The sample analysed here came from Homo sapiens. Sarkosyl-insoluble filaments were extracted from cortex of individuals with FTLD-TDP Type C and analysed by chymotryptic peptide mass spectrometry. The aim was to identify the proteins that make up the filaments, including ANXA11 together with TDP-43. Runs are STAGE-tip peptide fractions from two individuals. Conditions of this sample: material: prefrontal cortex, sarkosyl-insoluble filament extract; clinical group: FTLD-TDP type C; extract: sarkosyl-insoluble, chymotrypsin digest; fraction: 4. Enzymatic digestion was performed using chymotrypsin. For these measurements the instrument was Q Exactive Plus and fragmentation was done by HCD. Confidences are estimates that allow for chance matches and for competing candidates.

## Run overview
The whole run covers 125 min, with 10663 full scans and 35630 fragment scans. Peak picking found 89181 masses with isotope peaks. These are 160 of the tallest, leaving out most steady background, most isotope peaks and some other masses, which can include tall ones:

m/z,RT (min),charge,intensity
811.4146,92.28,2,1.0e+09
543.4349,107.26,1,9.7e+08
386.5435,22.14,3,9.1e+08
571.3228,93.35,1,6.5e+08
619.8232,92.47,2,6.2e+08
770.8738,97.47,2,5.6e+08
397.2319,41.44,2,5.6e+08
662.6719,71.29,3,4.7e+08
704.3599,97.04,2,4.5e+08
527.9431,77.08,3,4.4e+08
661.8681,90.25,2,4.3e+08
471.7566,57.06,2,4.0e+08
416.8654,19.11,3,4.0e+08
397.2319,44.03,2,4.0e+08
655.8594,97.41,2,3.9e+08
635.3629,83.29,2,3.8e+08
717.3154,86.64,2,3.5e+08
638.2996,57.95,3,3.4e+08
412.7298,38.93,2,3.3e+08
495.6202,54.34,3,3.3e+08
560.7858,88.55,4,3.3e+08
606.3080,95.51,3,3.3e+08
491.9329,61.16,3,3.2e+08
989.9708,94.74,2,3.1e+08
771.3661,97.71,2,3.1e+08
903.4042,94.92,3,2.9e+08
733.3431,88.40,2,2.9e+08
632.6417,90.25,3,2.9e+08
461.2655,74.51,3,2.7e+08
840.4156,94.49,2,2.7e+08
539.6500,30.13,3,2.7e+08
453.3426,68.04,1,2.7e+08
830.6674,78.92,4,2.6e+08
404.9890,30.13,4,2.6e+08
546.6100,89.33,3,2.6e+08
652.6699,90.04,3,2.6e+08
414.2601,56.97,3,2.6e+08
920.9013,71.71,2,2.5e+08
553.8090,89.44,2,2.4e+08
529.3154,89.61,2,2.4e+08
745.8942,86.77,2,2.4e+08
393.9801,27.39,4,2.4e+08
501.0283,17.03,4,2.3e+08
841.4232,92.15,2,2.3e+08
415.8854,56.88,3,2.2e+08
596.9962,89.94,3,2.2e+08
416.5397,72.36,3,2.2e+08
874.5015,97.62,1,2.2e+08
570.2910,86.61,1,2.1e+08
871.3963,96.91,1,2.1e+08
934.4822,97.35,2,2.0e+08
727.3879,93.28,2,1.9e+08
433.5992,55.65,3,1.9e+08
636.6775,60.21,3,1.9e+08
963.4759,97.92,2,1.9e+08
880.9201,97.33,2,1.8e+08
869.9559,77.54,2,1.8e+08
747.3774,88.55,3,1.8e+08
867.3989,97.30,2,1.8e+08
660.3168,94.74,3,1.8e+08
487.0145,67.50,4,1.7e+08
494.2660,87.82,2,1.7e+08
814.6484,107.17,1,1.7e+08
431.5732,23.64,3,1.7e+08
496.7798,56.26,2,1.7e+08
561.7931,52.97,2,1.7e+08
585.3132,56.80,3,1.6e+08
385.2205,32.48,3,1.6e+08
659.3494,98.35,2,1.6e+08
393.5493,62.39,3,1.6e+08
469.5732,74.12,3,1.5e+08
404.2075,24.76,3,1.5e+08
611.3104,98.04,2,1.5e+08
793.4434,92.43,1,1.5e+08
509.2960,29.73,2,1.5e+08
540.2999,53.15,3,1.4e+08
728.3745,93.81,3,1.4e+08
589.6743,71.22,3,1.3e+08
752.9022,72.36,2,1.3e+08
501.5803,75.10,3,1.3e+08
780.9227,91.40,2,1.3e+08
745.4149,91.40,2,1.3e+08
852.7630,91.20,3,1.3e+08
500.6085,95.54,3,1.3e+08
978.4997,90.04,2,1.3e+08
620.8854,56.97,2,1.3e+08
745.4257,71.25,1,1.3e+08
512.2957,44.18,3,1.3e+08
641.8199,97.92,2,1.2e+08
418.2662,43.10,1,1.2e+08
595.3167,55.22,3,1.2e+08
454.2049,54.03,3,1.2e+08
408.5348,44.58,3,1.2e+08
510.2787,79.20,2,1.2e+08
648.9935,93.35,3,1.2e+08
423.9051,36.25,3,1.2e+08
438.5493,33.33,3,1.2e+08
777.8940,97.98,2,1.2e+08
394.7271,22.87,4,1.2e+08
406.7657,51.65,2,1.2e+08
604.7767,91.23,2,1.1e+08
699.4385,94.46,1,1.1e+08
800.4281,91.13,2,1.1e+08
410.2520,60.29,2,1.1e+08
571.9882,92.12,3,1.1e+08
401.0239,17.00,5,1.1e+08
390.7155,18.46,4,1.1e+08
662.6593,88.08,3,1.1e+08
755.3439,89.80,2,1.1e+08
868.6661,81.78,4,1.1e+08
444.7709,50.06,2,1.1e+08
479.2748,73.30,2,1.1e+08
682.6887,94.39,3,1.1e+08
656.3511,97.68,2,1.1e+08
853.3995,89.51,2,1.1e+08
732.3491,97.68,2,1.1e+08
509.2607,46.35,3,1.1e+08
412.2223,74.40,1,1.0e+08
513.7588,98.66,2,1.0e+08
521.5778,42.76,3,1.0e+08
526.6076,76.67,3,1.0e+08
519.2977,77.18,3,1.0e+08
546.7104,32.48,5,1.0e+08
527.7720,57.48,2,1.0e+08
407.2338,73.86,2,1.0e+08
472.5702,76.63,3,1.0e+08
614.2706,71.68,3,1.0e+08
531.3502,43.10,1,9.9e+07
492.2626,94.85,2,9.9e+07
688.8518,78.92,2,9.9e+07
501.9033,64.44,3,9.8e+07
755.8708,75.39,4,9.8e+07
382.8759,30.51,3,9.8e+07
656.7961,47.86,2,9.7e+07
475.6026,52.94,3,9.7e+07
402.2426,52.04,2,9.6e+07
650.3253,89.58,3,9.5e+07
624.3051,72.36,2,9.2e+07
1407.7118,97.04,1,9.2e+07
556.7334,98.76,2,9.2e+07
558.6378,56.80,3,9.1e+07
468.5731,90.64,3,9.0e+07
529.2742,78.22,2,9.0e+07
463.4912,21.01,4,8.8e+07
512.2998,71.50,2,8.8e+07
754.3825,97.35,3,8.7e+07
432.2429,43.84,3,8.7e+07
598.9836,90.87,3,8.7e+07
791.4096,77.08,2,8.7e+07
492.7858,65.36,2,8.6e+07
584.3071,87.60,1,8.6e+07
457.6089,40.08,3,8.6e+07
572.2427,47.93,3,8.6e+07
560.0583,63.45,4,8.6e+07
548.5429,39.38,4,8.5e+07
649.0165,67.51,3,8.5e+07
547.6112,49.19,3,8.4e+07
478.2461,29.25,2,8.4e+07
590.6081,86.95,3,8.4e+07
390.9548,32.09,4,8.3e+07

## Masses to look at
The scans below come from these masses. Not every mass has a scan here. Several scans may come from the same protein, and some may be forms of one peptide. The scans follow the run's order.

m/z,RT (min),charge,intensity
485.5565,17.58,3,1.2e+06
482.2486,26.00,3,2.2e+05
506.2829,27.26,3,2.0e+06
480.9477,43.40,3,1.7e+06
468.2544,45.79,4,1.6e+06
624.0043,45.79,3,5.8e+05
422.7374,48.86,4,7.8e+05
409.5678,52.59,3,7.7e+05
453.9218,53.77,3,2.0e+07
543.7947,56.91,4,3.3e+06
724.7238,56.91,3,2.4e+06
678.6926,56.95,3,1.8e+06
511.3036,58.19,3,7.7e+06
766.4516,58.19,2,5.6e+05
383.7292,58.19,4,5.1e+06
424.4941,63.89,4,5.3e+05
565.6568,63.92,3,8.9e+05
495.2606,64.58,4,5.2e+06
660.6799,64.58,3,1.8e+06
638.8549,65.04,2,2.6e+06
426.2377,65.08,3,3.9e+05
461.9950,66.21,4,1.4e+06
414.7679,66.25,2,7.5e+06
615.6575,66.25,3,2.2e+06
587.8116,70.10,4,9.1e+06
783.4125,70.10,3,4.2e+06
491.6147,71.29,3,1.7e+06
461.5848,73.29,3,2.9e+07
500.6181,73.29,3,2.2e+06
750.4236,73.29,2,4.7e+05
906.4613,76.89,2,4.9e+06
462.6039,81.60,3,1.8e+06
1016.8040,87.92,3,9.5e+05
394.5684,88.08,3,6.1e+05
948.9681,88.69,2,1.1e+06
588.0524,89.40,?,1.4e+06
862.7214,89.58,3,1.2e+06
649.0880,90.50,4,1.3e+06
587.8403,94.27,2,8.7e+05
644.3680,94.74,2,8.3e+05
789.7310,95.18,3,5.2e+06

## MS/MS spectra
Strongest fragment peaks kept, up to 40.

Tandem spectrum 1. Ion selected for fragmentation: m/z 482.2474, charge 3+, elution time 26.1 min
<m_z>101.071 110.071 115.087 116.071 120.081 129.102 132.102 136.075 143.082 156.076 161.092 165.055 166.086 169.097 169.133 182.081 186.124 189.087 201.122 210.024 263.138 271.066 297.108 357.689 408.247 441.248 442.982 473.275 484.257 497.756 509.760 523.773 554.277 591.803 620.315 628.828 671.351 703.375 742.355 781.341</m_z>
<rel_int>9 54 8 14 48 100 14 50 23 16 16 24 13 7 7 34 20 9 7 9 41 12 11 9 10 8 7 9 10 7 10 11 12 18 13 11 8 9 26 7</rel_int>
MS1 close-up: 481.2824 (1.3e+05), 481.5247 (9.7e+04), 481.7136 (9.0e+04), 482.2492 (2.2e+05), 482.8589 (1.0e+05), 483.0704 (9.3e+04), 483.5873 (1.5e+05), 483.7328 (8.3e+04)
Sequences that fit:
1. STPRYHPKSQPF (confidence 0.90)
From: Ribosome biogenesis protein BRX1 homolog (BRIX1, Q8TDN6)
Assigned peaks: y1 +F (166.086); y2 +P (263.138); y6 (703.375); y10^2 (628.828); b2 +ST (189.087); b6 (742.355); b8^2 +PK (484.257); b10^2 +SQ (591.803); y10-NH3^2 (620.315); a2 (161.092); PRYH internal (554.277); imm(Q) (101.071); imm(H) (110.071); imm(F) (120.081); imm(Y) (136.075)

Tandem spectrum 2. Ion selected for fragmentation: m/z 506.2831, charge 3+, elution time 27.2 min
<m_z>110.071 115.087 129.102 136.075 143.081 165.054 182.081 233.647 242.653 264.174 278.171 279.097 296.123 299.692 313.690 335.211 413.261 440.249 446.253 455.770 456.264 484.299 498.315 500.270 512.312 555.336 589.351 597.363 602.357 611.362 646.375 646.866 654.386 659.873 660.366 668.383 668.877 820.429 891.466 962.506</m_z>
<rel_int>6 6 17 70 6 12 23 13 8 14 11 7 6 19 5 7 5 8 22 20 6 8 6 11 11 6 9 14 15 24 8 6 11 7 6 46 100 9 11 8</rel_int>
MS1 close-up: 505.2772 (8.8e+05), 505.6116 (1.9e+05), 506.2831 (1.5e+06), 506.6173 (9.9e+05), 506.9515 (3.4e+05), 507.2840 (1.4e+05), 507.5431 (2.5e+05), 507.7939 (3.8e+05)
Sequences that fit:
1. RQKAAAAGRIPTNY (confidence 0.99)
From: Polyribonucleotide nucleotidyltransferase 1, mitochondrial (PNPT1, Q8TCS8)
Assigned peaks: y1 +Y (182.081); y2 +N (296.123); y7 (820.429); y8 +A (891.466); y9 +A (962.506); b3 +RQK (413.261); b4 +A (484.299); b4^2 (242.653); b5 +A (555.336); b5^2 (278.171); b6^2 +A (313.690); b9^2 +AGR (455.770); b10^2 +I (512.312); b12^2 +PT (611.362); b13^2 +N (668.383); y2-NH3 (279.097); b4-H2O^2 (233.647); b12-H2O^2 (602.357); b13-NH3^2 (659.873); AA-CO internal (115.087); AA internal (143.081); imm(Y) (136.075)

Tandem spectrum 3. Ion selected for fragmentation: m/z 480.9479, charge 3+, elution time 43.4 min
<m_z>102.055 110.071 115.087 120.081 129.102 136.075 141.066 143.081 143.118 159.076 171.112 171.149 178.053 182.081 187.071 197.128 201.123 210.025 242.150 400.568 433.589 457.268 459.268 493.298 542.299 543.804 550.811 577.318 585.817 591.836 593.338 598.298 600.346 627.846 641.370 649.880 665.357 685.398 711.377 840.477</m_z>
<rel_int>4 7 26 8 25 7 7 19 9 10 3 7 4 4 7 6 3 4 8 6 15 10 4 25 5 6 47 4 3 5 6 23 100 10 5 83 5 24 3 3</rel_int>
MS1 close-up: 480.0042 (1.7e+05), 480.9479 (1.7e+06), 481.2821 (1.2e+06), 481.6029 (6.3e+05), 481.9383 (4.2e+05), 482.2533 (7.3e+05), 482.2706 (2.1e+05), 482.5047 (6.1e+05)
Sequences that fit:
1. AAVVDKIRENRGL (confidence 0.99)
From: Hexokinase-1 (HK1, P19367)
Assigned peaks: y4 (459.268); y8^2 (493.298); y9^2 +D (550.811); y10^2 +V (600.346); y10^3 (400.568); y11^2 +V (649.880); y11^3 (433.589); y12^2 +A (685.398); y12^3 (457.268); b2 +AA (143.081); b3 +V (242.150); y2-H2O (171.112); y9-NH3^2 (542.299); y10-NH3^2 (591.836); y11-NH3^2 (641.370); a2 (115.087); imm(E) (102.055)

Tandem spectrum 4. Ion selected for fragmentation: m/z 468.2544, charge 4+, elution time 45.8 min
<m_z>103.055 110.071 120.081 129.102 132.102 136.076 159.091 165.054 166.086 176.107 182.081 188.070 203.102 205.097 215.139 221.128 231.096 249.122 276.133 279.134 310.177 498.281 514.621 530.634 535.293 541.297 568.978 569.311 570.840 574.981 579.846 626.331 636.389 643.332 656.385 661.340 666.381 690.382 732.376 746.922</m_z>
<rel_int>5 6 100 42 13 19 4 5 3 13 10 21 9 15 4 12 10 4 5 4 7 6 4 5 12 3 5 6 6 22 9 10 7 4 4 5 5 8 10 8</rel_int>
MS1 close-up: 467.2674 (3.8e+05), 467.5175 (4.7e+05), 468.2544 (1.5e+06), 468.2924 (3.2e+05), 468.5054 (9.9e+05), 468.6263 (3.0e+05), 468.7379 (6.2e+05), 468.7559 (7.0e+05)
Sequences that fit:
1. FTELKDDQVKKIDKY (confidence 0.99)
From: Hexokinase-1 (HK1, P19367)
Assigned peaks: y1 +Y (182.081); y2 +K (310.177); y5 +KID (666.381); y10^2 (626.331); y11^2 +K (690.382); y12^2 +L (746.922); y12^3 (498.281); y13^3 +E (541.297); y14^3 +T (574.981); b2 +FT (249.122); a2 (221.128); TE-CO internal (203.102); TE internal (231.096); imm(F) (120.081); imm(Y) (136.076)

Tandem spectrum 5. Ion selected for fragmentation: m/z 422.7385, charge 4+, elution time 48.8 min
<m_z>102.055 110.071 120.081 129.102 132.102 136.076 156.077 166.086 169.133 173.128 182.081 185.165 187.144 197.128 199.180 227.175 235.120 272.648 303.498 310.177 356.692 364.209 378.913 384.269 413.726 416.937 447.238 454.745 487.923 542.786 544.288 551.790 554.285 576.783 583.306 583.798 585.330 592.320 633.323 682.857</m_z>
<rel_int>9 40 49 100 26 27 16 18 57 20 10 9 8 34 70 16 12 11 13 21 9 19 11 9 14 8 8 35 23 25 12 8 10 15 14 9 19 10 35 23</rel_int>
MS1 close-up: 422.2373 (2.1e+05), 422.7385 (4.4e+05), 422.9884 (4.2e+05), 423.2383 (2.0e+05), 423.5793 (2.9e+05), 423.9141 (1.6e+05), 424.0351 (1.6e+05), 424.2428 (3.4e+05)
Sequences that fit:
1. IIPVIEDARHPHKY (confidence 0.99)
From: rRNA 2'-O-methyltransferase fibrillarin (FBL, P22087)
Assigned peaks: y1 +Y (182.081); y2 +K (310.177); y3 +H (447.238); y4 +P (544.288); y4^2 (272.648); y7^2 +ARH (454.745); y7^3 (303.498); y9^2 +ED (576.783); y10^2 +I (633.323); y11^2 +V (682.857); y12^3 +P (487.923); b2 +II (227.175); a2 (199.180); PV-CO internal (169.133); PV internal (197.128); HP internal (235.120); PVIED internal (554.285); imm(E) (102.055); imm(H) (110.071); imm(Y) (136.076)

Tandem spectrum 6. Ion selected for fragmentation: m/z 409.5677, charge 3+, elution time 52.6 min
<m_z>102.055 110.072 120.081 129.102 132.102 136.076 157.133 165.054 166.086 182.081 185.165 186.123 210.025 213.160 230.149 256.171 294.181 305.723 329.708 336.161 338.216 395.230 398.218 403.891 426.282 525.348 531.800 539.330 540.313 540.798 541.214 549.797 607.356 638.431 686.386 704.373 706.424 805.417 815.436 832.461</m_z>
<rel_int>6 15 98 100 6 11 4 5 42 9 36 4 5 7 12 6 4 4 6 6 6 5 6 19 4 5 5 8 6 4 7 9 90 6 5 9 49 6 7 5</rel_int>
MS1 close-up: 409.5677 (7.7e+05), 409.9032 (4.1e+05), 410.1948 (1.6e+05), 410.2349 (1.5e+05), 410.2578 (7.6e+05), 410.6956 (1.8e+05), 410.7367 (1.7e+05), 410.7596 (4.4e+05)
Sequences that fit:
1. KTRGIFETKF (confidence 0.99)
From: Hexokinase-1 (HK1, P19367) (or a close relative)
Assigned peaks: y1 +F (166.086); y2 +K (294.181); y3 +T (395.230); y9^2 (549.797); b2 +KT (230.149); b7 (832.461); y9-H2O^2 (540.798); b5-NH3 (539.330); b6-NH3 (686.386); b7-NH3 (815.436); parent-NH3^3 (403.891); imm(E) (102.055); imm(F) (120.081)

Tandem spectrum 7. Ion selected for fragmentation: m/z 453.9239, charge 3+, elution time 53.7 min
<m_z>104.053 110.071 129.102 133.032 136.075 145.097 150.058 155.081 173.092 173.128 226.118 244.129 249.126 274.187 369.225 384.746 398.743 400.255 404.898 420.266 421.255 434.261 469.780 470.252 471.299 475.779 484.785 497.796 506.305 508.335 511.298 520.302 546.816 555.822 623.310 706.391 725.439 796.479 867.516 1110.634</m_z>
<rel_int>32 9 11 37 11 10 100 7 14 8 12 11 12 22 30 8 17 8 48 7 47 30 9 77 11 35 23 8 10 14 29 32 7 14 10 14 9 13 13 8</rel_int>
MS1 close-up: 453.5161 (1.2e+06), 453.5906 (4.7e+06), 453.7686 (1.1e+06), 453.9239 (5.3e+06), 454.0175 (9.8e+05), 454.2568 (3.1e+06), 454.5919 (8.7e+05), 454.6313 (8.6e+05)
Sequences that fit:
1. RRLVPDSDVRF (confidence 0.60)
From: Hexokinase-1 (HK1, P19367), if the peptide is right
Assigned peaks: y3 +VRF (421.255); y5 +SD (623.310); b6^2 (369.225); b8^2 +SD (470.252); b4-NH3 (508.335)

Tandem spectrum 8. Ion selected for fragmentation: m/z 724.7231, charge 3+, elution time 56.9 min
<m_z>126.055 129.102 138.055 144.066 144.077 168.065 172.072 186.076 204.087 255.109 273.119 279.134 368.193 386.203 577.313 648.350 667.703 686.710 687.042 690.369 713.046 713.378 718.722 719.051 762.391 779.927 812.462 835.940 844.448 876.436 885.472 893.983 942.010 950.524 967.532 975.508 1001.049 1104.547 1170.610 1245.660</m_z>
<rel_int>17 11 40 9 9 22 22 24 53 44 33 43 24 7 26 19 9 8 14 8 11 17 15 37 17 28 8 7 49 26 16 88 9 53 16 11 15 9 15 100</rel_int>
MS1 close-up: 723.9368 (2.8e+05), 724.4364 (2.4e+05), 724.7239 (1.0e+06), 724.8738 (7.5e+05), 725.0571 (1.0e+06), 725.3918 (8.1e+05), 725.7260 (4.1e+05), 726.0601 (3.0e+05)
Sequences that fit:
1. NGTIVEGRKIEVNNATARVM (confidence 0.99)
From: RNA binding protein fox-1 homolog 3 (RBFOX3, A6NFN3)
Assigned peaks: y5 (577.313); y6 +A (648.350); y7 +N (762.391); y8 +N (876.436); y9 +V (975.508); y10 +E (1104.547); y14^2 (779.927); y15^2 +E (844.448); y16^2 +V (893.983); y17^2 +I (950.524); y18^2 +T (1001.049); y18^3 (667.703); y19^3 +G (686.710); b2 +NG (172.072); b3 +T (273.119); b4 +I (386.203); y15-NH3^2 (835.940); y16-NH3^2 (885.472); y17-NH3^2 (942.010); b3-H2O (255.109); b4-H2O (368.193); a2 (144.077); parent-H2O^3 (718.722); parent-NH3^3 (719.051); y19^3 iso1 (687.042)

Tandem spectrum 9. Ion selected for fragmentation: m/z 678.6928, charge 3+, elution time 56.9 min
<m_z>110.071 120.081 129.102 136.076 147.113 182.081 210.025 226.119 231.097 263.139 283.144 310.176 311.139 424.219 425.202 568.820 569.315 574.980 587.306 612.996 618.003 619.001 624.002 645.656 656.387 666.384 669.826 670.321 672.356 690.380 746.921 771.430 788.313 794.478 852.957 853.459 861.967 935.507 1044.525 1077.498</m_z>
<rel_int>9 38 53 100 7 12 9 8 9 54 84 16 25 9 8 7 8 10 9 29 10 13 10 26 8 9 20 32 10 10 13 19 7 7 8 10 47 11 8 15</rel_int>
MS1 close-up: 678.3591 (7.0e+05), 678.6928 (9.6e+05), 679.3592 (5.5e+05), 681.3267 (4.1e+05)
Sequences that fit:
1. YFTELKDDQVKKIDKY isolated at M+1 (confidence 0.99)
From: Hexokinase-1 (HK1, P19367)
Assigned peaks: y1 +Y (182.081); y2 +K (310.176); y3 +D (425.202); y5 +KI (666.384); y6 +K (794.478); y9^2 +DQV (568.820); y11^2 +KD (690.380); y12^2 +L (746.921); y14^2 +TE (861.967); y14^3 (574.980); y15^2 +F (935.507); y15^3 (624.002); b2 +YF (311.139); y14-H2O^2 (852.957); a2 (283.144); parent-H2O^3 (672.356); TE internal (231.097); imm(F) (120.081); imm(Y) (136.076); y14-H2O^2 iso1 (853.459)

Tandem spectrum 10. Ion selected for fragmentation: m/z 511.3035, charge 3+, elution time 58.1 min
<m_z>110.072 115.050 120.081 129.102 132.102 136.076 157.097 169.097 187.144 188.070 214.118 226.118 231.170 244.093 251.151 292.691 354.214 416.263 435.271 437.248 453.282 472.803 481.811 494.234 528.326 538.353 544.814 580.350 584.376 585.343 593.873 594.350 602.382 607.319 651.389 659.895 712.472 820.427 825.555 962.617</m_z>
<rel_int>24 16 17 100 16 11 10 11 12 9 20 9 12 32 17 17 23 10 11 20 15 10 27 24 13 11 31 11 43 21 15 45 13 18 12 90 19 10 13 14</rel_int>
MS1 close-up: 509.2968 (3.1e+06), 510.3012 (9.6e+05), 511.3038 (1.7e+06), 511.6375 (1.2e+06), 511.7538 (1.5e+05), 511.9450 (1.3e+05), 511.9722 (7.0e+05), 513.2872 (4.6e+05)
Sequences that fit:
1. GGVDQIHIKPGAKVL (confidence 0.99)
From: rRNA 2'-O-methyltransferase fibrillarin (FBL, P22087)
Assigned peaks: y1 +L (132.102); y2 +V (231.170); y6 (584.376); y6^2 (292.691); y7 +K (712.472); y8 +I (825.555); y9 +H (962.617); y9^2 (481.811); y10^2 +I (538.353); y11^2 +Q (602.382); y12^2 +D (659.895); b2 +GG (115.050); b3 +V (214.118); b8 (820.427); y11-NH3^2 (593.873); y12-NH3^2 (651.389); GV-CO internal (129.102); GV internal (157.097); PGA internal (226.118); DQ internal (244.093); IH internal (251.151); KPGA internal (354.214); PGAKV internal (453.282); DQIH internal (494.234); imm(H) (110.072)

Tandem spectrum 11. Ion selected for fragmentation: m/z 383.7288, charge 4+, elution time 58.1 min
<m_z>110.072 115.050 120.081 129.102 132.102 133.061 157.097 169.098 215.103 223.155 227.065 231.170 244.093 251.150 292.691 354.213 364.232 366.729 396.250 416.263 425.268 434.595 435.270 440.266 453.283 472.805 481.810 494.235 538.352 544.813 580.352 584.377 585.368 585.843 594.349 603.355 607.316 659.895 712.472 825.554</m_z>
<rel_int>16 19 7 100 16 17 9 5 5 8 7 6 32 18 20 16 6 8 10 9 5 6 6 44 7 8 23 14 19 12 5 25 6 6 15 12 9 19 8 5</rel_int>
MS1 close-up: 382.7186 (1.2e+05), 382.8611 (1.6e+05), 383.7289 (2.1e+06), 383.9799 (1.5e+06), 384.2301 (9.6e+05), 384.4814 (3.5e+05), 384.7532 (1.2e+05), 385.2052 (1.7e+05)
Same neutral mass as scan 10, in a different charge state and at about the same time. The peaks in common include that scan's y2, y6, y6^2, y7, y8, y9^2, y10^2 and y12^2.
Sequences that fit:
1. GGVDQIHIKPGAKVL (confidence 0.99)
From: rRNA 2'-O-methyltransferase fibrillarin (FBL, P22087)
Assigned peaks: y1 +L (132.102); y2 +V (231.170); y6 (584.377); y6^2 (292.691); y7 +K (712.472); y8 +I (825.554); y9^2 +H (481.810); y10^2 +I (538.352); y12^2 +DQ (659.895); y12^3 (440.266); b2 +GG (115.050); KPGA internal (354.213); IHI internal (364.232); PGAKV internal (453.283); DQIH internal (494.235); imm(H) (110.072)

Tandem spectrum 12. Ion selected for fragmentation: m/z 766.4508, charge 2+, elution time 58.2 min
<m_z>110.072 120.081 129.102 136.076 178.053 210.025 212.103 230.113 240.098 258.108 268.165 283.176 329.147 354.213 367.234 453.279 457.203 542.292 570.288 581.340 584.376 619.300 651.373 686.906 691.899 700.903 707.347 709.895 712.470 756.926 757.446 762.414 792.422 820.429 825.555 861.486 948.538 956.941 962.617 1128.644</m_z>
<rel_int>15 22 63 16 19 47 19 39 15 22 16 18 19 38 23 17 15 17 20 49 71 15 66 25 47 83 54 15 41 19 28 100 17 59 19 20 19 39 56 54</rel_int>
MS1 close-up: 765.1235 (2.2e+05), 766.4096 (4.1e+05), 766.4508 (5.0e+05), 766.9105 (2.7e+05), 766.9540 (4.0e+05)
Same neutral mass as scan 11, in a different charge state and at about the same time. The peaks in common include scan 11's y6, y7 and y8.
Sequences that fit:
1. GGVDQIHIKPGAKVL (confidence 0.99)
From: rRNA 2'-O-methyltransferase fibrillarin (FBL, P22087)
Assigned peaks: y6 (584.376); y7 +K (712.470); y8 +I (825.555); y9 +H (962.617); b4 (329.147); b5 +Q (457.203); b6 +I (570.288); b7 +H (707.347); b8 +I (820.429); b9 +K (948.538); b13^2 (651.373); b14^2 +V (700.903); b14-H2O^2 (691.899); a6 (542.292); parent-H2O^2 (757.446); KPG internal (283.176); KPGA internal (354.213); PGAKV internal (453.279); imm(H) (110.072)

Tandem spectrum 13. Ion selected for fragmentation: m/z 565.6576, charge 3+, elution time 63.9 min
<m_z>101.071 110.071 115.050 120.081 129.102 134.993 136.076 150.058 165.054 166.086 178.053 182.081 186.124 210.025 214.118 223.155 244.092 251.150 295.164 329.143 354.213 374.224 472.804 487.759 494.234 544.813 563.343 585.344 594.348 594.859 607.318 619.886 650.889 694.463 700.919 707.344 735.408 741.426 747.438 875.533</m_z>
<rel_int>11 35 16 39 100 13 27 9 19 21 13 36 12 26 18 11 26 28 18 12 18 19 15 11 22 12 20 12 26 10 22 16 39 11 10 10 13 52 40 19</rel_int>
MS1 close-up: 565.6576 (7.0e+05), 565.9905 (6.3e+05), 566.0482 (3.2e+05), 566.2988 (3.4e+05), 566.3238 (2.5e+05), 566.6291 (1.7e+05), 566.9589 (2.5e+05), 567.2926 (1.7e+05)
Compared with scan 10, the neutral mass is about 163.06 Da heavier. Shared peaks include that scan's b2 and b3. Moved by the same mass, divided by the ion's charge: scan 10's y1 to 295.164 (y2 here), y6 to 747.438 (y7 here), y6^2 to 374.224 (y7^2 here), y7 to 875.533 (y8 here), y9^2 to 563.343 (y10^2 here).
Sequences that fit:
1. GGVDQIHIKPGAKVLY (confidence 0.99)
From: rRNA 2'-O-methyltransferase fibrillarin (FBL, P22087)
Assigned peaks: y1 +Y (182.081); y2 +L (295.164); y7 (747.438); y7^2 (374.224); y8 +K (875.533); y10^2 +HI (563.343); y11^2 +I (619.886); y13^2 +DQ (741.426); b2 +GG (115.050); b3 +V (214.118); b4 +D (329.143); b7 +QIH (707.344); a3 (186.124); KPGA internal (354.213); DQIH internal (494.234); imm(Q) (101.071); imm(H) (110.071); imm(Y) (136.076)

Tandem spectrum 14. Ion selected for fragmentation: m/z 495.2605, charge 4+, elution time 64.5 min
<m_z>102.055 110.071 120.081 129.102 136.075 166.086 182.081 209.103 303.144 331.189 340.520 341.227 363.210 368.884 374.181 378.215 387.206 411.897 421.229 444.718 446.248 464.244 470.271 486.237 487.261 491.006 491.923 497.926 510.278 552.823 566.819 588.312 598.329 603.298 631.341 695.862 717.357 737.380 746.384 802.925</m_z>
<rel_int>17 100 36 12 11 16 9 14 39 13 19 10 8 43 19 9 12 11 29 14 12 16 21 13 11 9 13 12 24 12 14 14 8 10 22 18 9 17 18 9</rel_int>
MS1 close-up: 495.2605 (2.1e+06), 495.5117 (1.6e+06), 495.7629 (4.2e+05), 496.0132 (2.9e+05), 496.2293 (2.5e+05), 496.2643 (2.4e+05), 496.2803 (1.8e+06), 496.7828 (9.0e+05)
Sequences that fit:
1. RLAEQHRQIEETLAHF (confidence 0.99)
From: Hexokinase-1 (HK1, P19367)
Assigned peaks: y1 +F (166.086); y2 +H (303.144); y3 +A (374.181); y4 +L (487.261); y5 +T (588.312); y6 +E (717.357); b3 +RLA (341.227); b4 +E (470.271); b5 +Q (598.329); b7^2 +HR (446.248); b8^2 +Q (510.278); b8^3 (340.520); b9^2 +I (566.819); b9^3 (378.215); b10^2 +E (631.341); b10^3 (421.229); b11^2 +E (695.862); b11^3 (464.244); b12^2 +T (746.384); b12^3 (497.926); b13^2 +L (802.925); b12-H2O^2 (737.380); parent-NH3^4 (491.006); AH internal (209.103); imm(E) (102.055); imm(H) (110.071); imm(F) (120.081)

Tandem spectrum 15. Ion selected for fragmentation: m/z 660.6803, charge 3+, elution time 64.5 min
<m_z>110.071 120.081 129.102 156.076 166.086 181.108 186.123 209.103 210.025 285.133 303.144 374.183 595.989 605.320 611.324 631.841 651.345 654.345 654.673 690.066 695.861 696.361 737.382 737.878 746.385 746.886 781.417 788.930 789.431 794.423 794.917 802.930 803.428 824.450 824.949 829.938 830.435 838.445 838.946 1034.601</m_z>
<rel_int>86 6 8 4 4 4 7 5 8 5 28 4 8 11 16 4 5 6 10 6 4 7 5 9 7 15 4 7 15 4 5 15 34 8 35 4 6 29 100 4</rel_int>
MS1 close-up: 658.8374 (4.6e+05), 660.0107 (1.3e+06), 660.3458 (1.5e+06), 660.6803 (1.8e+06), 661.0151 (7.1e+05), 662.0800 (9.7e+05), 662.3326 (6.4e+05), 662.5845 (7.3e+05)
Sequences that fit:
1. RLAEQHRQIEETLAHF isolated at M+2 (confidence 0.90)
From: Hexokinase-1 (HK1, P19367)
Assigned peaks: y1 +F (166.086); y2 +H (303.144); y3 +A (374.183); b11^2 (695.861); b12^2 +T (746.385); b13^2 +L (802.930); b14^2 +A (838.445); y2-H2O (285.133); b12-H2O^2 (737.382); b12-NH3^2 (737.878); b14-NH3^2 (829.938); imm(H) (110.071); imm(F) (120.081); b11^2 iso1 (696.361); b12^2 iso1 (746.886); b13^2 iso1 (803.428); b14-NH3^2 iso1 (830.435); b14^2 iso1 (838.946)

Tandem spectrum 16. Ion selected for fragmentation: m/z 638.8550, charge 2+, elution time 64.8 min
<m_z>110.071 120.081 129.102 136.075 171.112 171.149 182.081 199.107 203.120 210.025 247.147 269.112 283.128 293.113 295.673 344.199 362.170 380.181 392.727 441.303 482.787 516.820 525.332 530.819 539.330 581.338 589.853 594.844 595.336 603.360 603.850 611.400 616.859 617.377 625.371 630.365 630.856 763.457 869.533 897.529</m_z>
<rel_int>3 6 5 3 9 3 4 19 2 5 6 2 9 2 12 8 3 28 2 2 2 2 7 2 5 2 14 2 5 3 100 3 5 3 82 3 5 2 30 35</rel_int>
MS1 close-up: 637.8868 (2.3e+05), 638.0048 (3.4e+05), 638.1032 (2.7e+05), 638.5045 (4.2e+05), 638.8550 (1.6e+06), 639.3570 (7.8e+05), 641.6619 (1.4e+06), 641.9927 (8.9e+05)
Sequences that fit:
1. RAAPPPPPIPTY (confidence 0.99)
From: RNA binding protein fox-1 homolog 3 (RBFOX3, A6NFN3)
Assigned peaks: y1 +Y (182.081); y2 +T (283.128); y3 +P (380.181); b6^2 (295.673); b7^2 +P (344.199); b8^2 +P (392.727); b9 +I (897.529); y3-H2O (362.170); a9 (869.533); imm(Y) (136.075)

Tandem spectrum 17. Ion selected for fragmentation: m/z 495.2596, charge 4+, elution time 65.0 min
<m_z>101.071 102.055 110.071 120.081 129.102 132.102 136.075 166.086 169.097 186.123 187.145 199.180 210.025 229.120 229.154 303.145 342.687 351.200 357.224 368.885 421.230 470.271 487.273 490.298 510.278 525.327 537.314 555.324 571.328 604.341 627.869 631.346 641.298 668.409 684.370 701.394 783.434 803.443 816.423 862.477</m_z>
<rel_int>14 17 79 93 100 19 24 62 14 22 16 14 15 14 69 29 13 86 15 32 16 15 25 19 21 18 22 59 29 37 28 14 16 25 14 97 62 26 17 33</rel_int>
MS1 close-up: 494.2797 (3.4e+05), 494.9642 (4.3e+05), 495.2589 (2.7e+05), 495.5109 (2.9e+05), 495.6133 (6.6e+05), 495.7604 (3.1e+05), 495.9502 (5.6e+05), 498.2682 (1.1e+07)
Same precursor as scan 14. Shared peaks include scan 14's b4, b8^2, b10^2, b10^3, y1 and y2.
Sequences that fit:
1. RLAEQHRQIEETLAHF (confidence 0.90)
From: Hexokinase-1 (HK1, P19367)
Assigned peaks: y1 +F (166.086); y2 +H (303.145); b4 (470.271); b8^2 (510.278); b10^2 +IE (631.346); b10^3 (421.230); imm(Q) (101.071); imm(E) (102.055); imm(H) (110.071); imm(F) (120.081)

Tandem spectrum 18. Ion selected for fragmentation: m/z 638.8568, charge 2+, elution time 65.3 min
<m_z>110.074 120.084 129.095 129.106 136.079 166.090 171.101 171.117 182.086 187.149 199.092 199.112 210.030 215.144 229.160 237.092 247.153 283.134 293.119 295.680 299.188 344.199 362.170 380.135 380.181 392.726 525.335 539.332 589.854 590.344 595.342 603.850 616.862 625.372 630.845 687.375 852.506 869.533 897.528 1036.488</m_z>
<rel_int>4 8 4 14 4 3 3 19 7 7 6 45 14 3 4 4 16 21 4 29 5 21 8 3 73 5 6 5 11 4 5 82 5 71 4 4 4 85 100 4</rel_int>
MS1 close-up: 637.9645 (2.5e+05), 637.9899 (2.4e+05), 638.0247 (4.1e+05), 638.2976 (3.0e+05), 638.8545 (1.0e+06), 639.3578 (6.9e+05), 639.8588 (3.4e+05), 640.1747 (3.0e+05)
Same precursor as scan 16. Recurring here: that scan's b6^2, b7^2, b8^2, b9, y1, y2 and y3.
Sequences that fit:
1. RAAPPPPPIPTY (confidence 0.99)
From: RNA binding protein fox-1 homolog 3 (RBFOX3, A6NFN3)
Assigned peaks: y1 +Y (182.086); y2 +T (283.134); y3 +P (380.181); y6 +PPI (687.375); b3 +RAA (299.188); b6 +PPP (590.344); b6^2 (295.680); b7^2 +P (344.199); b8^2 +P (392.726); b9 +I (897.528); y3-H2O (362.170); imm(Y) (136.079)

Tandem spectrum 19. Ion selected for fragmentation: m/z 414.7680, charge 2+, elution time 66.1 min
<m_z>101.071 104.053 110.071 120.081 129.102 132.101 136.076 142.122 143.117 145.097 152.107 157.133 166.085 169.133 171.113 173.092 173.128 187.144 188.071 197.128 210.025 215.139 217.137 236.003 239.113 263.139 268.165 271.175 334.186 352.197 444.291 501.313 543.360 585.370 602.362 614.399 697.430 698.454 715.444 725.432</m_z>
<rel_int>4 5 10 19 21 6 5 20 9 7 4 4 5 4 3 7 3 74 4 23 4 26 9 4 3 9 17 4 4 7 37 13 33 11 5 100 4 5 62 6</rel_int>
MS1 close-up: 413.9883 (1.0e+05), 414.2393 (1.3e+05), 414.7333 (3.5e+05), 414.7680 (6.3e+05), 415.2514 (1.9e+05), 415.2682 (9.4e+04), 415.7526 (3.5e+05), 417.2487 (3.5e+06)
Sequences that fit:
1. ITAVGVRL (confidence 0.98)
From: Hexokinase-1 (HK1, P19367)
Assigned peaks: y1 +L (132.101); y4 +GVR (444.291); y5 +V (543.360); y6 +A (614.399); y7 +T (715.444); b2 +IT (215.139); b7 (697.430); y2-NH3 (271.175); b2-H2O (197.128); b3-H2O (268.165); a2 (187.144); AV-CO internal (143.117); TA-CO internal (145.097); AV internal (171.113); TA internal (173.092)

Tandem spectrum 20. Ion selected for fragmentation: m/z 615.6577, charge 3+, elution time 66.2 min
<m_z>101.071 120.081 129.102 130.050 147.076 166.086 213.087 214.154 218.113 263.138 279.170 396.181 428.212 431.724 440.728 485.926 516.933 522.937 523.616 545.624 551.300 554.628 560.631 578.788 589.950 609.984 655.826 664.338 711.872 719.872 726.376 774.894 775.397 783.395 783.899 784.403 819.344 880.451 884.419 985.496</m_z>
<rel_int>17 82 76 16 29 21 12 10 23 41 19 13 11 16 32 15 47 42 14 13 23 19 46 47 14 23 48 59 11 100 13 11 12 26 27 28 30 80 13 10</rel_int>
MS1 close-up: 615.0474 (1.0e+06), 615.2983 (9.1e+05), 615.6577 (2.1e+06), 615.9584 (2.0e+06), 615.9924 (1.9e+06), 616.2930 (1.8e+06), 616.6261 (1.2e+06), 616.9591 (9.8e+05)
Sequences that fit:
1. DREIDRGSLNPGKQLF (confidence 0.90)
From: Hexokinase-1 (HK1, P19367)
Assigned peaks: y1 +F (166.086); y2 +L (279.170); b10^2 (578.788); b12^2 +PG (655.826); b13^2 +K (719.872); b14^2 +Q (783.899); b14-H2O^2 (774.894); parent-NH3^3 (609.984); imm(Q) (101.071); imm(F) (120.081); b14-H2O^2 iso1 (775.397); b14^2 iso1 (784.403)
Probable second peptide in the scan: GMC(cam)KENVFPGTTTRTF [z=3] - y6 (726.376); y7 (783.395); b7 (819.344); y8 (880.451)

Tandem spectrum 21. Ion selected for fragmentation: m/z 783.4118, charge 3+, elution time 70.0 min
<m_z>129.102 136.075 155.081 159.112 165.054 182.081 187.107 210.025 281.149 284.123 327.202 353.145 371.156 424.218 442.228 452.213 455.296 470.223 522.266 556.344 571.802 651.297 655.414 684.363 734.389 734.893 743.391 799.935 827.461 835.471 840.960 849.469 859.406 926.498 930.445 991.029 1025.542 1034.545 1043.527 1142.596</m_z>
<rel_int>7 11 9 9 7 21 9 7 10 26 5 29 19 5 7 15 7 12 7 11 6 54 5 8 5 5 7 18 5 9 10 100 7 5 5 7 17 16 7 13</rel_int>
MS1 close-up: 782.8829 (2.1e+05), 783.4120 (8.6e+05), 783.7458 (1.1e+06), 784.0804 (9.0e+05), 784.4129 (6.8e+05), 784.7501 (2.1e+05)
Sequences that fit:
1. IC(cam)RGKEDALVTKNLVPGESVY (confidence 0.99)
From: rRNA 2'-O-methyltransferase fibrillarin (FBL, P22087)
Assigned peaks: y1 +Y (182.081); y2 +V (281.149); y6 (651.297); b7 (859.406); b8 +A (930.445); b9 +L (1043.527); b9^2 (522.266); b10 +V (1142.596); b10^2 (571.802); b13^2 +TKN (743.391); b14^2 +L (799.935); b15^2 +V (849.469); b17^2 +PG (926.498); b18^2 +E (991.029); b19^2 +S (1034.545); b13-H2O^2 (734.389); b15-NH3^2 (840.960); b19-H2O^2 (1025.542); PG internal (155.081); SV-CO internal (159.112); SV internal (187.107); PGE internal (284.123); NLV internal (327.202); PGES internal (371.156); KNLV internal (455.296); PGESV internal (470.223); imm(Y) (136.075); b13-H2O^2 iso1 (734.893)

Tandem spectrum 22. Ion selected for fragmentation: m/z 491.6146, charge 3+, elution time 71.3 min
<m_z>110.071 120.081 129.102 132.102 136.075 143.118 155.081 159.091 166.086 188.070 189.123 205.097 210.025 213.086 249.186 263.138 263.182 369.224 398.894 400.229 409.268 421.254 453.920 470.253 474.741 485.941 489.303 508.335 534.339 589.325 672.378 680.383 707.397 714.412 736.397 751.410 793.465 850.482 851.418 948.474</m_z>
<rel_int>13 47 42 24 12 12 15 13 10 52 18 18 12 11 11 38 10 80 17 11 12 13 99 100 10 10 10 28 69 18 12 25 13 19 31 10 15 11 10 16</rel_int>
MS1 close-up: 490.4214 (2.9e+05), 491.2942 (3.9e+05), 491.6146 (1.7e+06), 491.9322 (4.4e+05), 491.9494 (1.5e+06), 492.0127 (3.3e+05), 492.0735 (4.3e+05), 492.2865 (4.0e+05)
Sequences that fit:
1. RRLVPDSDVRFL (confidence 0.90)
From: Hexokinase-1 (HK1, P19367)
Assigned peaks: y1 +L (132.102); y4 +VRF (534.339); y6 +SD (736.397); y7 +D (851.418); y8 +P (948.474); y8^2 (474.741); b4^2 (263.182); b6^2 +PD (369.224); b8^2 +SD (470.253); b3-NH3 (409.268); b4-NH3 (508.335); b10-NH3^2 (589.325); parent-NH3^3 (485.941); PD internal (213.086); imm(F) (120.081)

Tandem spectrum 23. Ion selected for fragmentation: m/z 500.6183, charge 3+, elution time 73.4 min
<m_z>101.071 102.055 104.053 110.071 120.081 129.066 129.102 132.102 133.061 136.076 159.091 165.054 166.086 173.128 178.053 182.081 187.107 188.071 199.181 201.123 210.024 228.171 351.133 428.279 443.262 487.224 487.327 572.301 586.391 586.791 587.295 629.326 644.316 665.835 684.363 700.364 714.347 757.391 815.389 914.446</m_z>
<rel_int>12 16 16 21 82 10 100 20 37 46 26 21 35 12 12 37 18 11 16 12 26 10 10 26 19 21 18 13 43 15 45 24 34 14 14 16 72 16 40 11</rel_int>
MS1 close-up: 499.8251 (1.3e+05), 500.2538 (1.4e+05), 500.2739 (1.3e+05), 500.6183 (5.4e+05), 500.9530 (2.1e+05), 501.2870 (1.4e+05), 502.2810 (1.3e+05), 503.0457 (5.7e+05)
Sequences that fit:
1. KASGVEGADVVKLLN (confidence 0.99)
From: Hexokinase-1 (HK1, P19367)
Assigned peaks: y1 +N (133.061); y4 +KLL (487.327); y5 +V (586.391); b5 (443.262); b6 +E (572.301); b7 +G (629.326); b8 +A (700.364); b9 +D (815.389); b10 +V (914.446); imm(E) (102.055)

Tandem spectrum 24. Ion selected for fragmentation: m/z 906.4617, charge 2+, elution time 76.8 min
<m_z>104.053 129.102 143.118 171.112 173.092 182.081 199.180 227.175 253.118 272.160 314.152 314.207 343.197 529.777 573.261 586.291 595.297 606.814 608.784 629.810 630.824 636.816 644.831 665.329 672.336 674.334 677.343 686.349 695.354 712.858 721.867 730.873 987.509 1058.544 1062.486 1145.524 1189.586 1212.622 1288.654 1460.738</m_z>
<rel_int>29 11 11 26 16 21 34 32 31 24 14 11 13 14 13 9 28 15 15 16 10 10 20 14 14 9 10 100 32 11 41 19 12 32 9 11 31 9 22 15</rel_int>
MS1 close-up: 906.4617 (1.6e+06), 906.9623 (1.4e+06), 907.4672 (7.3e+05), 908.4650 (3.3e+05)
Sequences that fit:
1. LLSESGSGKGAAMVTAVAY (confidence 0.99)
From: Hexokinase-1 (HK1, P19367)
Assigned peaks: y1 +Y (182.081); y2 +A (253.118); b2 +LL (227.175); b3 +S (314.207); b7 (674.334); b11 (987.509); b12 +A (1058.544); b12^2 (529.777); b13 +M (1189.586); b13^2 (595.297); b14 +V (1288.654); b14^2 (644.831); b15^2 +T (695.354); b16 +A (1460.738); b16^2 (730.873); b13-H2O^2 (586.291); b15-H2O^2 (686.349); b16-H2O^2 (721.867); a2 (199.180); AV-CO internal (143.118); AV internal (171.112); TA internal (173.092); VTA internal (272.160); TAVA internal (343.197); imm(M) (104.053)

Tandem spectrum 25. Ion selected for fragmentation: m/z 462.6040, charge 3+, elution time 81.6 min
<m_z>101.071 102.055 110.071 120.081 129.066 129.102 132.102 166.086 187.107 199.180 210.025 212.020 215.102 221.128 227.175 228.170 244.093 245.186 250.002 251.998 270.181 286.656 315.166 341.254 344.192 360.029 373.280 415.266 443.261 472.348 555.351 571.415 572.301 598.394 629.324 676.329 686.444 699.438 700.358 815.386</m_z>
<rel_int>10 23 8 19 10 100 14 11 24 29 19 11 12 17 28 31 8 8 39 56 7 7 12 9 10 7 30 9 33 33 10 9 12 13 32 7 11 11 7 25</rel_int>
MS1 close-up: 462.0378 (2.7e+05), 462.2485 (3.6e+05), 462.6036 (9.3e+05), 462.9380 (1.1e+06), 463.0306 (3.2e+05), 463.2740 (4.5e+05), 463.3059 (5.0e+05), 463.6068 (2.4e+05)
Against scan 23, this peptide measures about 114.04 Da lighter. The peaks in common include that scan's b5, b6, b7, b8 and b9. Shifted by that mass: scan 23's y4 to 373.280 (y3 here), y5 to 472.348 (y4 here).
Sequences that fit:
1. KASGVEGADVVKLL (confidence 0.99)
From: Hexokinase-1 (HK1, P19367)
Assigned peaks: y1 +L (132.102); y2 +L (245.186); y3 +K (373.280); y4 +V (472.348); y5 +V (571.415); y6 +D (686.444); b4 (344.192); b5 +V (443.261); b6 +E (572.301); b6^2 (286.656); b7 +G (629.324); b7^2 (315.166); b8 +A (700.358); b9 +D (815.386); y2-H2O (227.175); a5 (415.266); GAD internal (244.093); VKL internal (341.254); imm(E) (102.055)

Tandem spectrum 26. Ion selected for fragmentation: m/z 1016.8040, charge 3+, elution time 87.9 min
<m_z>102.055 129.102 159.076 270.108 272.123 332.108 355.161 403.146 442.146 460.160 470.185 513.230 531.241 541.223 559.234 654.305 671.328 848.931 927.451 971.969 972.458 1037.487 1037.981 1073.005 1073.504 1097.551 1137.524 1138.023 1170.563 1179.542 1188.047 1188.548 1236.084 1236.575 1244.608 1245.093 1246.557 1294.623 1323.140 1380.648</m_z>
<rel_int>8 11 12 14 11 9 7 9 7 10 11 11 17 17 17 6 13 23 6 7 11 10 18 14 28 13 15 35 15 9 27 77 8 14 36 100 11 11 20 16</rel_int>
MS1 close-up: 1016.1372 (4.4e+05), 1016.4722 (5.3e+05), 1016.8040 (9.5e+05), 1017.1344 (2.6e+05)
Sequences that fit: unknown

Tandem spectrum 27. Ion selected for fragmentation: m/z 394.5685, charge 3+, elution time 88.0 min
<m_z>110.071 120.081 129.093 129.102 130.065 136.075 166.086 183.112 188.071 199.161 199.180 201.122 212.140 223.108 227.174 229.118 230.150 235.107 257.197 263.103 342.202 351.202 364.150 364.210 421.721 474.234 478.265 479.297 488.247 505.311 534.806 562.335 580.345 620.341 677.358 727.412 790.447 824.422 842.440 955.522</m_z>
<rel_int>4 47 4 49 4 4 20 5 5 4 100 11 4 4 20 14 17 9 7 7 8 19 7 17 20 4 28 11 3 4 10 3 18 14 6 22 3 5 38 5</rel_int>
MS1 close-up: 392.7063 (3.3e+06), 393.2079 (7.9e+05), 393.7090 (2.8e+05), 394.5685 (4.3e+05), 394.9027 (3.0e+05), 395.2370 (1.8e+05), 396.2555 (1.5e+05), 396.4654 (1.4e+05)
Sequences that fit:
1. ILIDFTKKGF (confidence 0.99)
From: Hexokinase-1 (HK1, P19367)
Assigned peaks: y1 +F (166.086); y2 +G (223.108); y3 +K (351.202); y4 +K (479.297); y5 +T (580.345); y6 +F (727.412); y6^2 (364.210); y7 +D (842.440); y7^2 (421.721); y8 +I (955.522); y8^2 (478.265); y9^2 +L (534.806); b2 +IL (227.174); y5-H2O (562.335); y7-H2O (824.422); a2 (199.180); ID-CO internal (201.122); TK-H2O internal (212.140); ID internal (229.118); TK internal (230.150); DF-CO internal (235.107); KK internal (257.197); DF internal (263.103); LID internal (342.202); DFT internal (364.150); FTKK internal (505.311); imm(F) (120.081)

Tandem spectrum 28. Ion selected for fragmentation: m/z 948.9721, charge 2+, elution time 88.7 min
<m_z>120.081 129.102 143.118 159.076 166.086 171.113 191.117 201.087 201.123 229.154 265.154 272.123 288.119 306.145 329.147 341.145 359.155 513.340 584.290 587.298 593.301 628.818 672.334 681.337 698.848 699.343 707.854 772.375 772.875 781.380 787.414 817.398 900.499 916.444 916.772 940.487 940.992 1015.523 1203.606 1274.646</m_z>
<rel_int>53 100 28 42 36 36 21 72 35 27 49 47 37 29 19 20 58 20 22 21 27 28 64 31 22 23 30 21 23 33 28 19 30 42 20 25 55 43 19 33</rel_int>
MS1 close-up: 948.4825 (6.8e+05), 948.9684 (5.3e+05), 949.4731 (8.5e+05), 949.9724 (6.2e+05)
Sequences that fit:
1. ISIKANC(cam)IDSTASAEAVF (confidence 0.99)
From: rRNA 2'-O-methyltransferase fibrillarin (FBL, P22087) (or a close relative)
Assigned peaks: y1 +F (166.086); y2 +V (265.154); b2 +IS (201.123); b5 +IKA (513.340); b7 +NC(cam) (787.414); b8 +I (900.499); b9 +D (1015.523); b11 +ST (1203.606); b12 +A (1274.646); b13^2 +S (681.337); b15^2 +AE (781.380); b11-H2O^2 (593.301); b12-H2O^2 (628.818); b13-H2O^2 (672.334); b14-H2O^2 (707.854); b15-H2O^2 (772.375); b15-NH3^2 (772.875); AV-CO internal (143.118); AS internal (159.076); AV internal (171.113); AE internal (201.087); AEA internal (272.123); SAE internal (288.119); ASAE internal (359.155); imm(F) (120.081)

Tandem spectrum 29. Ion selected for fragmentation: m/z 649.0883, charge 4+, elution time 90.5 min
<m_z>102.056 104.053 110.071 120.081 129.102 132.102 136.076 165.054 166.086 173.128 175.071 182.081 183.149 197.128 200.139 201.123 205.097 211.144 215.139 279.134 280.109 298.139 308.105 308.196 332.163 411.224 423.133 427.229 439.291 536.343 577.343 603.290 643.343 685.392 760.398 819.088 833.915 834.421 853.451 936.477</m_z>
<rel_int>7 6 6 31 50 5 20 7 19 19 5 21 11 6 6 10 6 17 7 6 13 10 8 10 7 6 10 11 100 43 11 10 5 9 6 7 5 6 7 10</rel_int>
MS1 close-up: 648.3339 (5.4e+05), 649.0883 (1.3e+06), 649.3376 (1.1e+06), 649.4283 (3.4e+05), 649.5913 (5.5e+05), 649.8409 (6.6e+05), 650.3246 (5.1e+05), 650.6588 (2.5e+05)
Sequences that fit:
1. DSLESGIKSDQVITAIN(deam)GIKDKNF (confidence 0.45)
2. DSLESGIKSDQVITAINGIKDKN(deam)F (confidence 0.10)
The peaks do not settle the modification site.
From: Polyribonucleotide nucleotidyltransferase 1, mitochondrial (PNPT1, Q8TCS8), if the peptide is right
Assigned peaks (first sequence): y1 +F (166.086); y7^2 (411.224); y8 +N(deam) (936.477); b3-H2O (298.139); a2 (175.071); imm(E) (102.056); imm(F) (120.081)

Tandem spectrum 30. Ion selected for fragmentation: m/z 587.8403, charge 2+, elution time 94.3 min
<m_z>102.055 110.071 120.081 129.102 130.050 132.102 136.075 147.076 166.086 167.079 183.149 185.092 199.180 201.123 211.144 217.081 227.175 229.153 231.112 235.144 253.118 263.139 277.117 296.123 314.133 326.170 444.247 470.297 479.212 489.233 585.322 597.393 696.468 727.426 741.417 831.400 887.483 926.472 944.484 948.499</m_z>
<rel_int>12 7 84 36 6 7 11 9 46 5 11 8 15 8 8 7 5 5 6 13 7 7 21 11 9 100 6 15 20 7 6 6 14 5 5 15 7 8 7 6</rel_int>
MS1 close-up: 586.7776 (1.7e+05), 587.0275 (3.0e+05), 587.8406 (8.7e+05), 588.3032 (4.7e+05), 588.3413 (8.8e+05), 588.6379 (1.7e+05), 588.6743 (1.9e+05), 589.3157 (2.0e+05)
Sequences that fit:
1. LIKLEVPSEF (confidence 0.90)
From: Intraflagellar transport protein 81 homolog (IFT81, Q8WYA0)
Assigned peaks: y1 +F (166.086); y4 +PSE (479.212); y8 (948.499); b2 +LI (227.175); b5 +KLE (597.393); b6 +V (696.468); y2-H2O (277.117); a2 (199.180); PSE-H2O internal (296.123); PSE internal (314.133); EVP internal (326.170); KLEV internal (470.297); imm(E) (102.055); imm(F) (120.081)

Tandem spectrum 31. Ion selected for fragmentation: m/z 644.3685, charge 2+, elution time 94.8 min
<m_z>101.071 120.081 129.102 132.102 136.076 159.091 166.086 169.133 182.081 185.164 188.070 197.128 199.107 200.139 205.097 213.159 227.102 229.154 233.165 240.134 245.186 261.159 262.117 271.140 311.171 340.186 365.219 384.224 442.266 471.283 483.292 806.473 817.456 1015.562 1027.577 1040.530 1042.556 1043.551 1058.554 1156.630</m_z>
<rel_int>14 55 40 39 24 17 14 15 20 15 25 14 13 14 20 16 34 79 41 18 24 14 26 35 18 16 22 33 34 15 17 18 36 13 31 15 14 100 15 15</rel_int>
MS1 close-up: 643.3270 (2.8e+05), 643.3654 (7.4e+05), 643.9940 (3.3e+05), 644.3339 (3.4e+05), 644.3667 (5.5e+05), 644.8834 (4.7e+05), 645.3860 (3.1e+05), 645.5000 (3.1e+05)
Sequences that fit:
1. LFEGRITPELL (confidence 0.90)
From: Hexokinase-1 (HK1, P19367)
Assigned peaks: y1 +L (132.102); y2 +L (245.186); y4 +PE (471.283); y9 (1027.577); b2 +LF (261.159); b7 (817.456); b9 +PE (1043.551); b10 +L (1156.630); a2 (233.165); a9 (1015.562); PEL internal (340.186); imm(F) (120.081)

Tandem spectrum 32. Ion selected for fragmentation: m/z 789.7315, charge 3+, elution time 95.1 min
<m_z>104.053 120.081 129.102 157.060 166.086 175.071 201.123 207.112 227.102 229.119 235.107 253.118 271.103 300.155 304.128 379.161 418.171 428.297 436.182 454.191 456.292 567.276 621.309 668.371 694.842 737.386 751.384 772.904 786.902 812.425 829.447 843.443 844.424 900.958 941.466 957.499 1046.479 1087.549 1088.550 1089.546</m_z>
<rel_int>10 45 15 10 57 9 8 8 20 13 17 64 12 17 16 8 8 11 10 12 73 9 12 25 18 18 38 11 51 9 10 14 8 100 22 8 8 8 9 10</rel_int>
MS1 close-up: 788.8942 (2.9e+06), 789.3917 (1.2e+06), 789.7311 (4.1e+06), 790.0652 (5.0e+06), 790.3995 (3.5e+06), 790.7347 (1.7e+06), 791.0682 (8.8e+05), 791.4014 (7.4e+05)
Sequences that fit:
1. VRSIPDGSEKGDFIALDLGGSSF (confidence 0.99)
From: Hexokinase-1 (HK1, P19367)
Assigned peaks: y1 +F (166.086); y2 +S (253.118); y5 +GGS (454.191); y6 +L (567.276); b4 (456.292); b6 +PD (668.371); b8 +GS (812.425); b9 +E (941.466); b12^2 +KGD (621.309); b13^2 +F (694.842); b14^2 +I (751.384); b15^2 +A (786.902); b16^2 +L (843.443); b17^2 +D (900.958); b18^2 +L (957.499); y2-H2O (235.107); y4-H2O (379.161); y5-H2O (436.182); b2-NH3^2 (120.081); a4 (428.297); SS-H2O internal (157.060); SS internal (175.071); SI internal (201.123); LD internal (229.119); ALD internal (300.155)

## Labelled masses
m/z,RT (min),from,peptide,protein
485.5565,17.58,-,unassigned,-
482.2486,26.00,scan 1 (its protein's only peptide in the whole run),STPRYHPKSQPF,BRIX1 (rests on one peptide)
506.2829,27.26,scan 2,RQKAAAAGRIPTNY,PNPT1
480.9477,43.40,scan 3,AAVVDKIRENRGL,HK1
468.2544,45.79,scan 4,FTELKDDQVKKIDKY,HK1
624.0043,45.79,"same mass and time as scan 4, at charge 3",FTELKDDQVKKIDKY,HK1
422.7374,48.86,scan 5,IIPVIEDARHPHKY,FBL
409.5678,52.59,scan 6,KTRGIFETKF,HK1 (or a close relative)
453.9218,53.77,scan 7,RRLVPDSDVRF (uncertain),"HK1, if the peptide is right"
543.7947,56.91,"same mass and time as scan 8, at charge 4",NGTIVEGRKIEVNNATARVM,RBFOX3
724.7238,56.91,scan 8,NGTIVEGRKIEVNNATARVM,RBFOX3
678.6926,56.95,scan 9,YFTELKDDQVKKIDKY isolated at M+1,HK1
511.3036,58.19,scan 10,GGVDQIHIKPGAKVL,FBL
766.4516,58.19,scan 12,GGVDQIHIKPGAKVL,FBL
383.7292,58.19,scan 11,GGVDQIHIKPGAKVL,FBL
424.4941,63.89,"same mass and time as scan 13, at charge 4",GGVDQIHIKPGAKVLY,FBL
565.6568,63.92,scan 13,GGVDQIHIKPGAKVLY,FBL
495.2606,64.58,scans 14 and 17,RLAEQHRQIEETLAHF,HK1
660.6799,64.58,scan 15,RLAEQHRQIEETLAHF isolated at M+2,HK1
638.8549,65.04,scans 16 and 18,RAAPPPPPIPTY,RBFOX3
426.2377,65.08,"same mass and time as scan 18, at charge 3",RAAPPPPPIPTY,RBFOX3
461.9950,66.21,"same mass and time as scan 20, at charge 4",DREIDRGSLNPGKQLF,HK1
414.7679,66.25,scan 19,ITAVGVRL,HK1
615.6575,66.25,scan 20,DREIDRGSLNPGKQLF,HK1
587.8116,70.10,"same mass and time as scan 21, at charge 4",IC(cam)RGKEDALVTKNLVPGESVY,FBL
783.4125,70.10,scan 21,IC(cam)RGKEDALVTKNLVPGESVY,FBL
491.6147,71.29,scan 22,RRLVPDSDVRFL,HK1
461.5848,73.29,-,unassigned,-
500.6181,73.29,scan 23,KASGVEGADVVKLLN,HK1
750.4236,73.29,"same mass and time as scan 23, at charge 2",KASGVEGADVVKLLN,HK1
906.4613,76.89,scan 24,LLSESGSGKGAAMVTAVAY,HK1
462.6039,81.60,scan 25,KASGVEGADVVKLL,HK1
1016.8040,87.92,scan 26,unassigned,-
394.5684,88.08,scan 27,ILIDFTKKGF,HK1
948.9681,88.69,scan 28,ISIKANC(cam)IDSTASAEAVF,FBL (or a close relative)
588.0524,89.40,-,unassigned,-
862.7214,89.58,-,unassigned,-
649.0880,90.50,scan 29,DSLESGIKSDQVITAIN(deam)GIKDKNF (only a guess),"PNPT1, if the peptide is right"
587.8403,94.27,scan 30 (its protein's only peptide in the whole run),LIKLEVPSEF,IFT81 (rests on one peptide)
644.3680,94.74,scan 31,LFEGRITPELL,HK1
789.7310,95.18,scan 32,VRSIPDGSEKGDFIALDLGGSSF,HK1

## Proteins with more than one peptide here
- Scans 3, 4, 6, 9, 14, 15, 17, 19, 20, 22, 23, 24, 25, 27, 31 and 32: 14 peptides of Hexokinase-1 (HK1, P19367). These scans cover residues 10-25, 68-90, 176-190, 278-293, 319-329, 432-477, 757-766, 777-786, 839-851 and 904-911 of its 917 residues. 1 of the peptides could also come from a close relative. Scan 7 may belong here too.
- Scans 5, 10, 11, 12, 13, 21 and 28: 5 peptides of rRNA 2'-O-methyltransferase fibrillarin (FBL, P22087). These scans cover residues 98-118, 150-165, 210-223 and 262-279 of its 321 residues. 1 of the peptides could also come from a close relative.
- Scans 8, 16 and 18: 2 peptides of RNA binding protein fox-1 homolog 3 (RBFOX3, A6NFN3). These scans cover residues 159-178 and 239-250 of its 312 residues.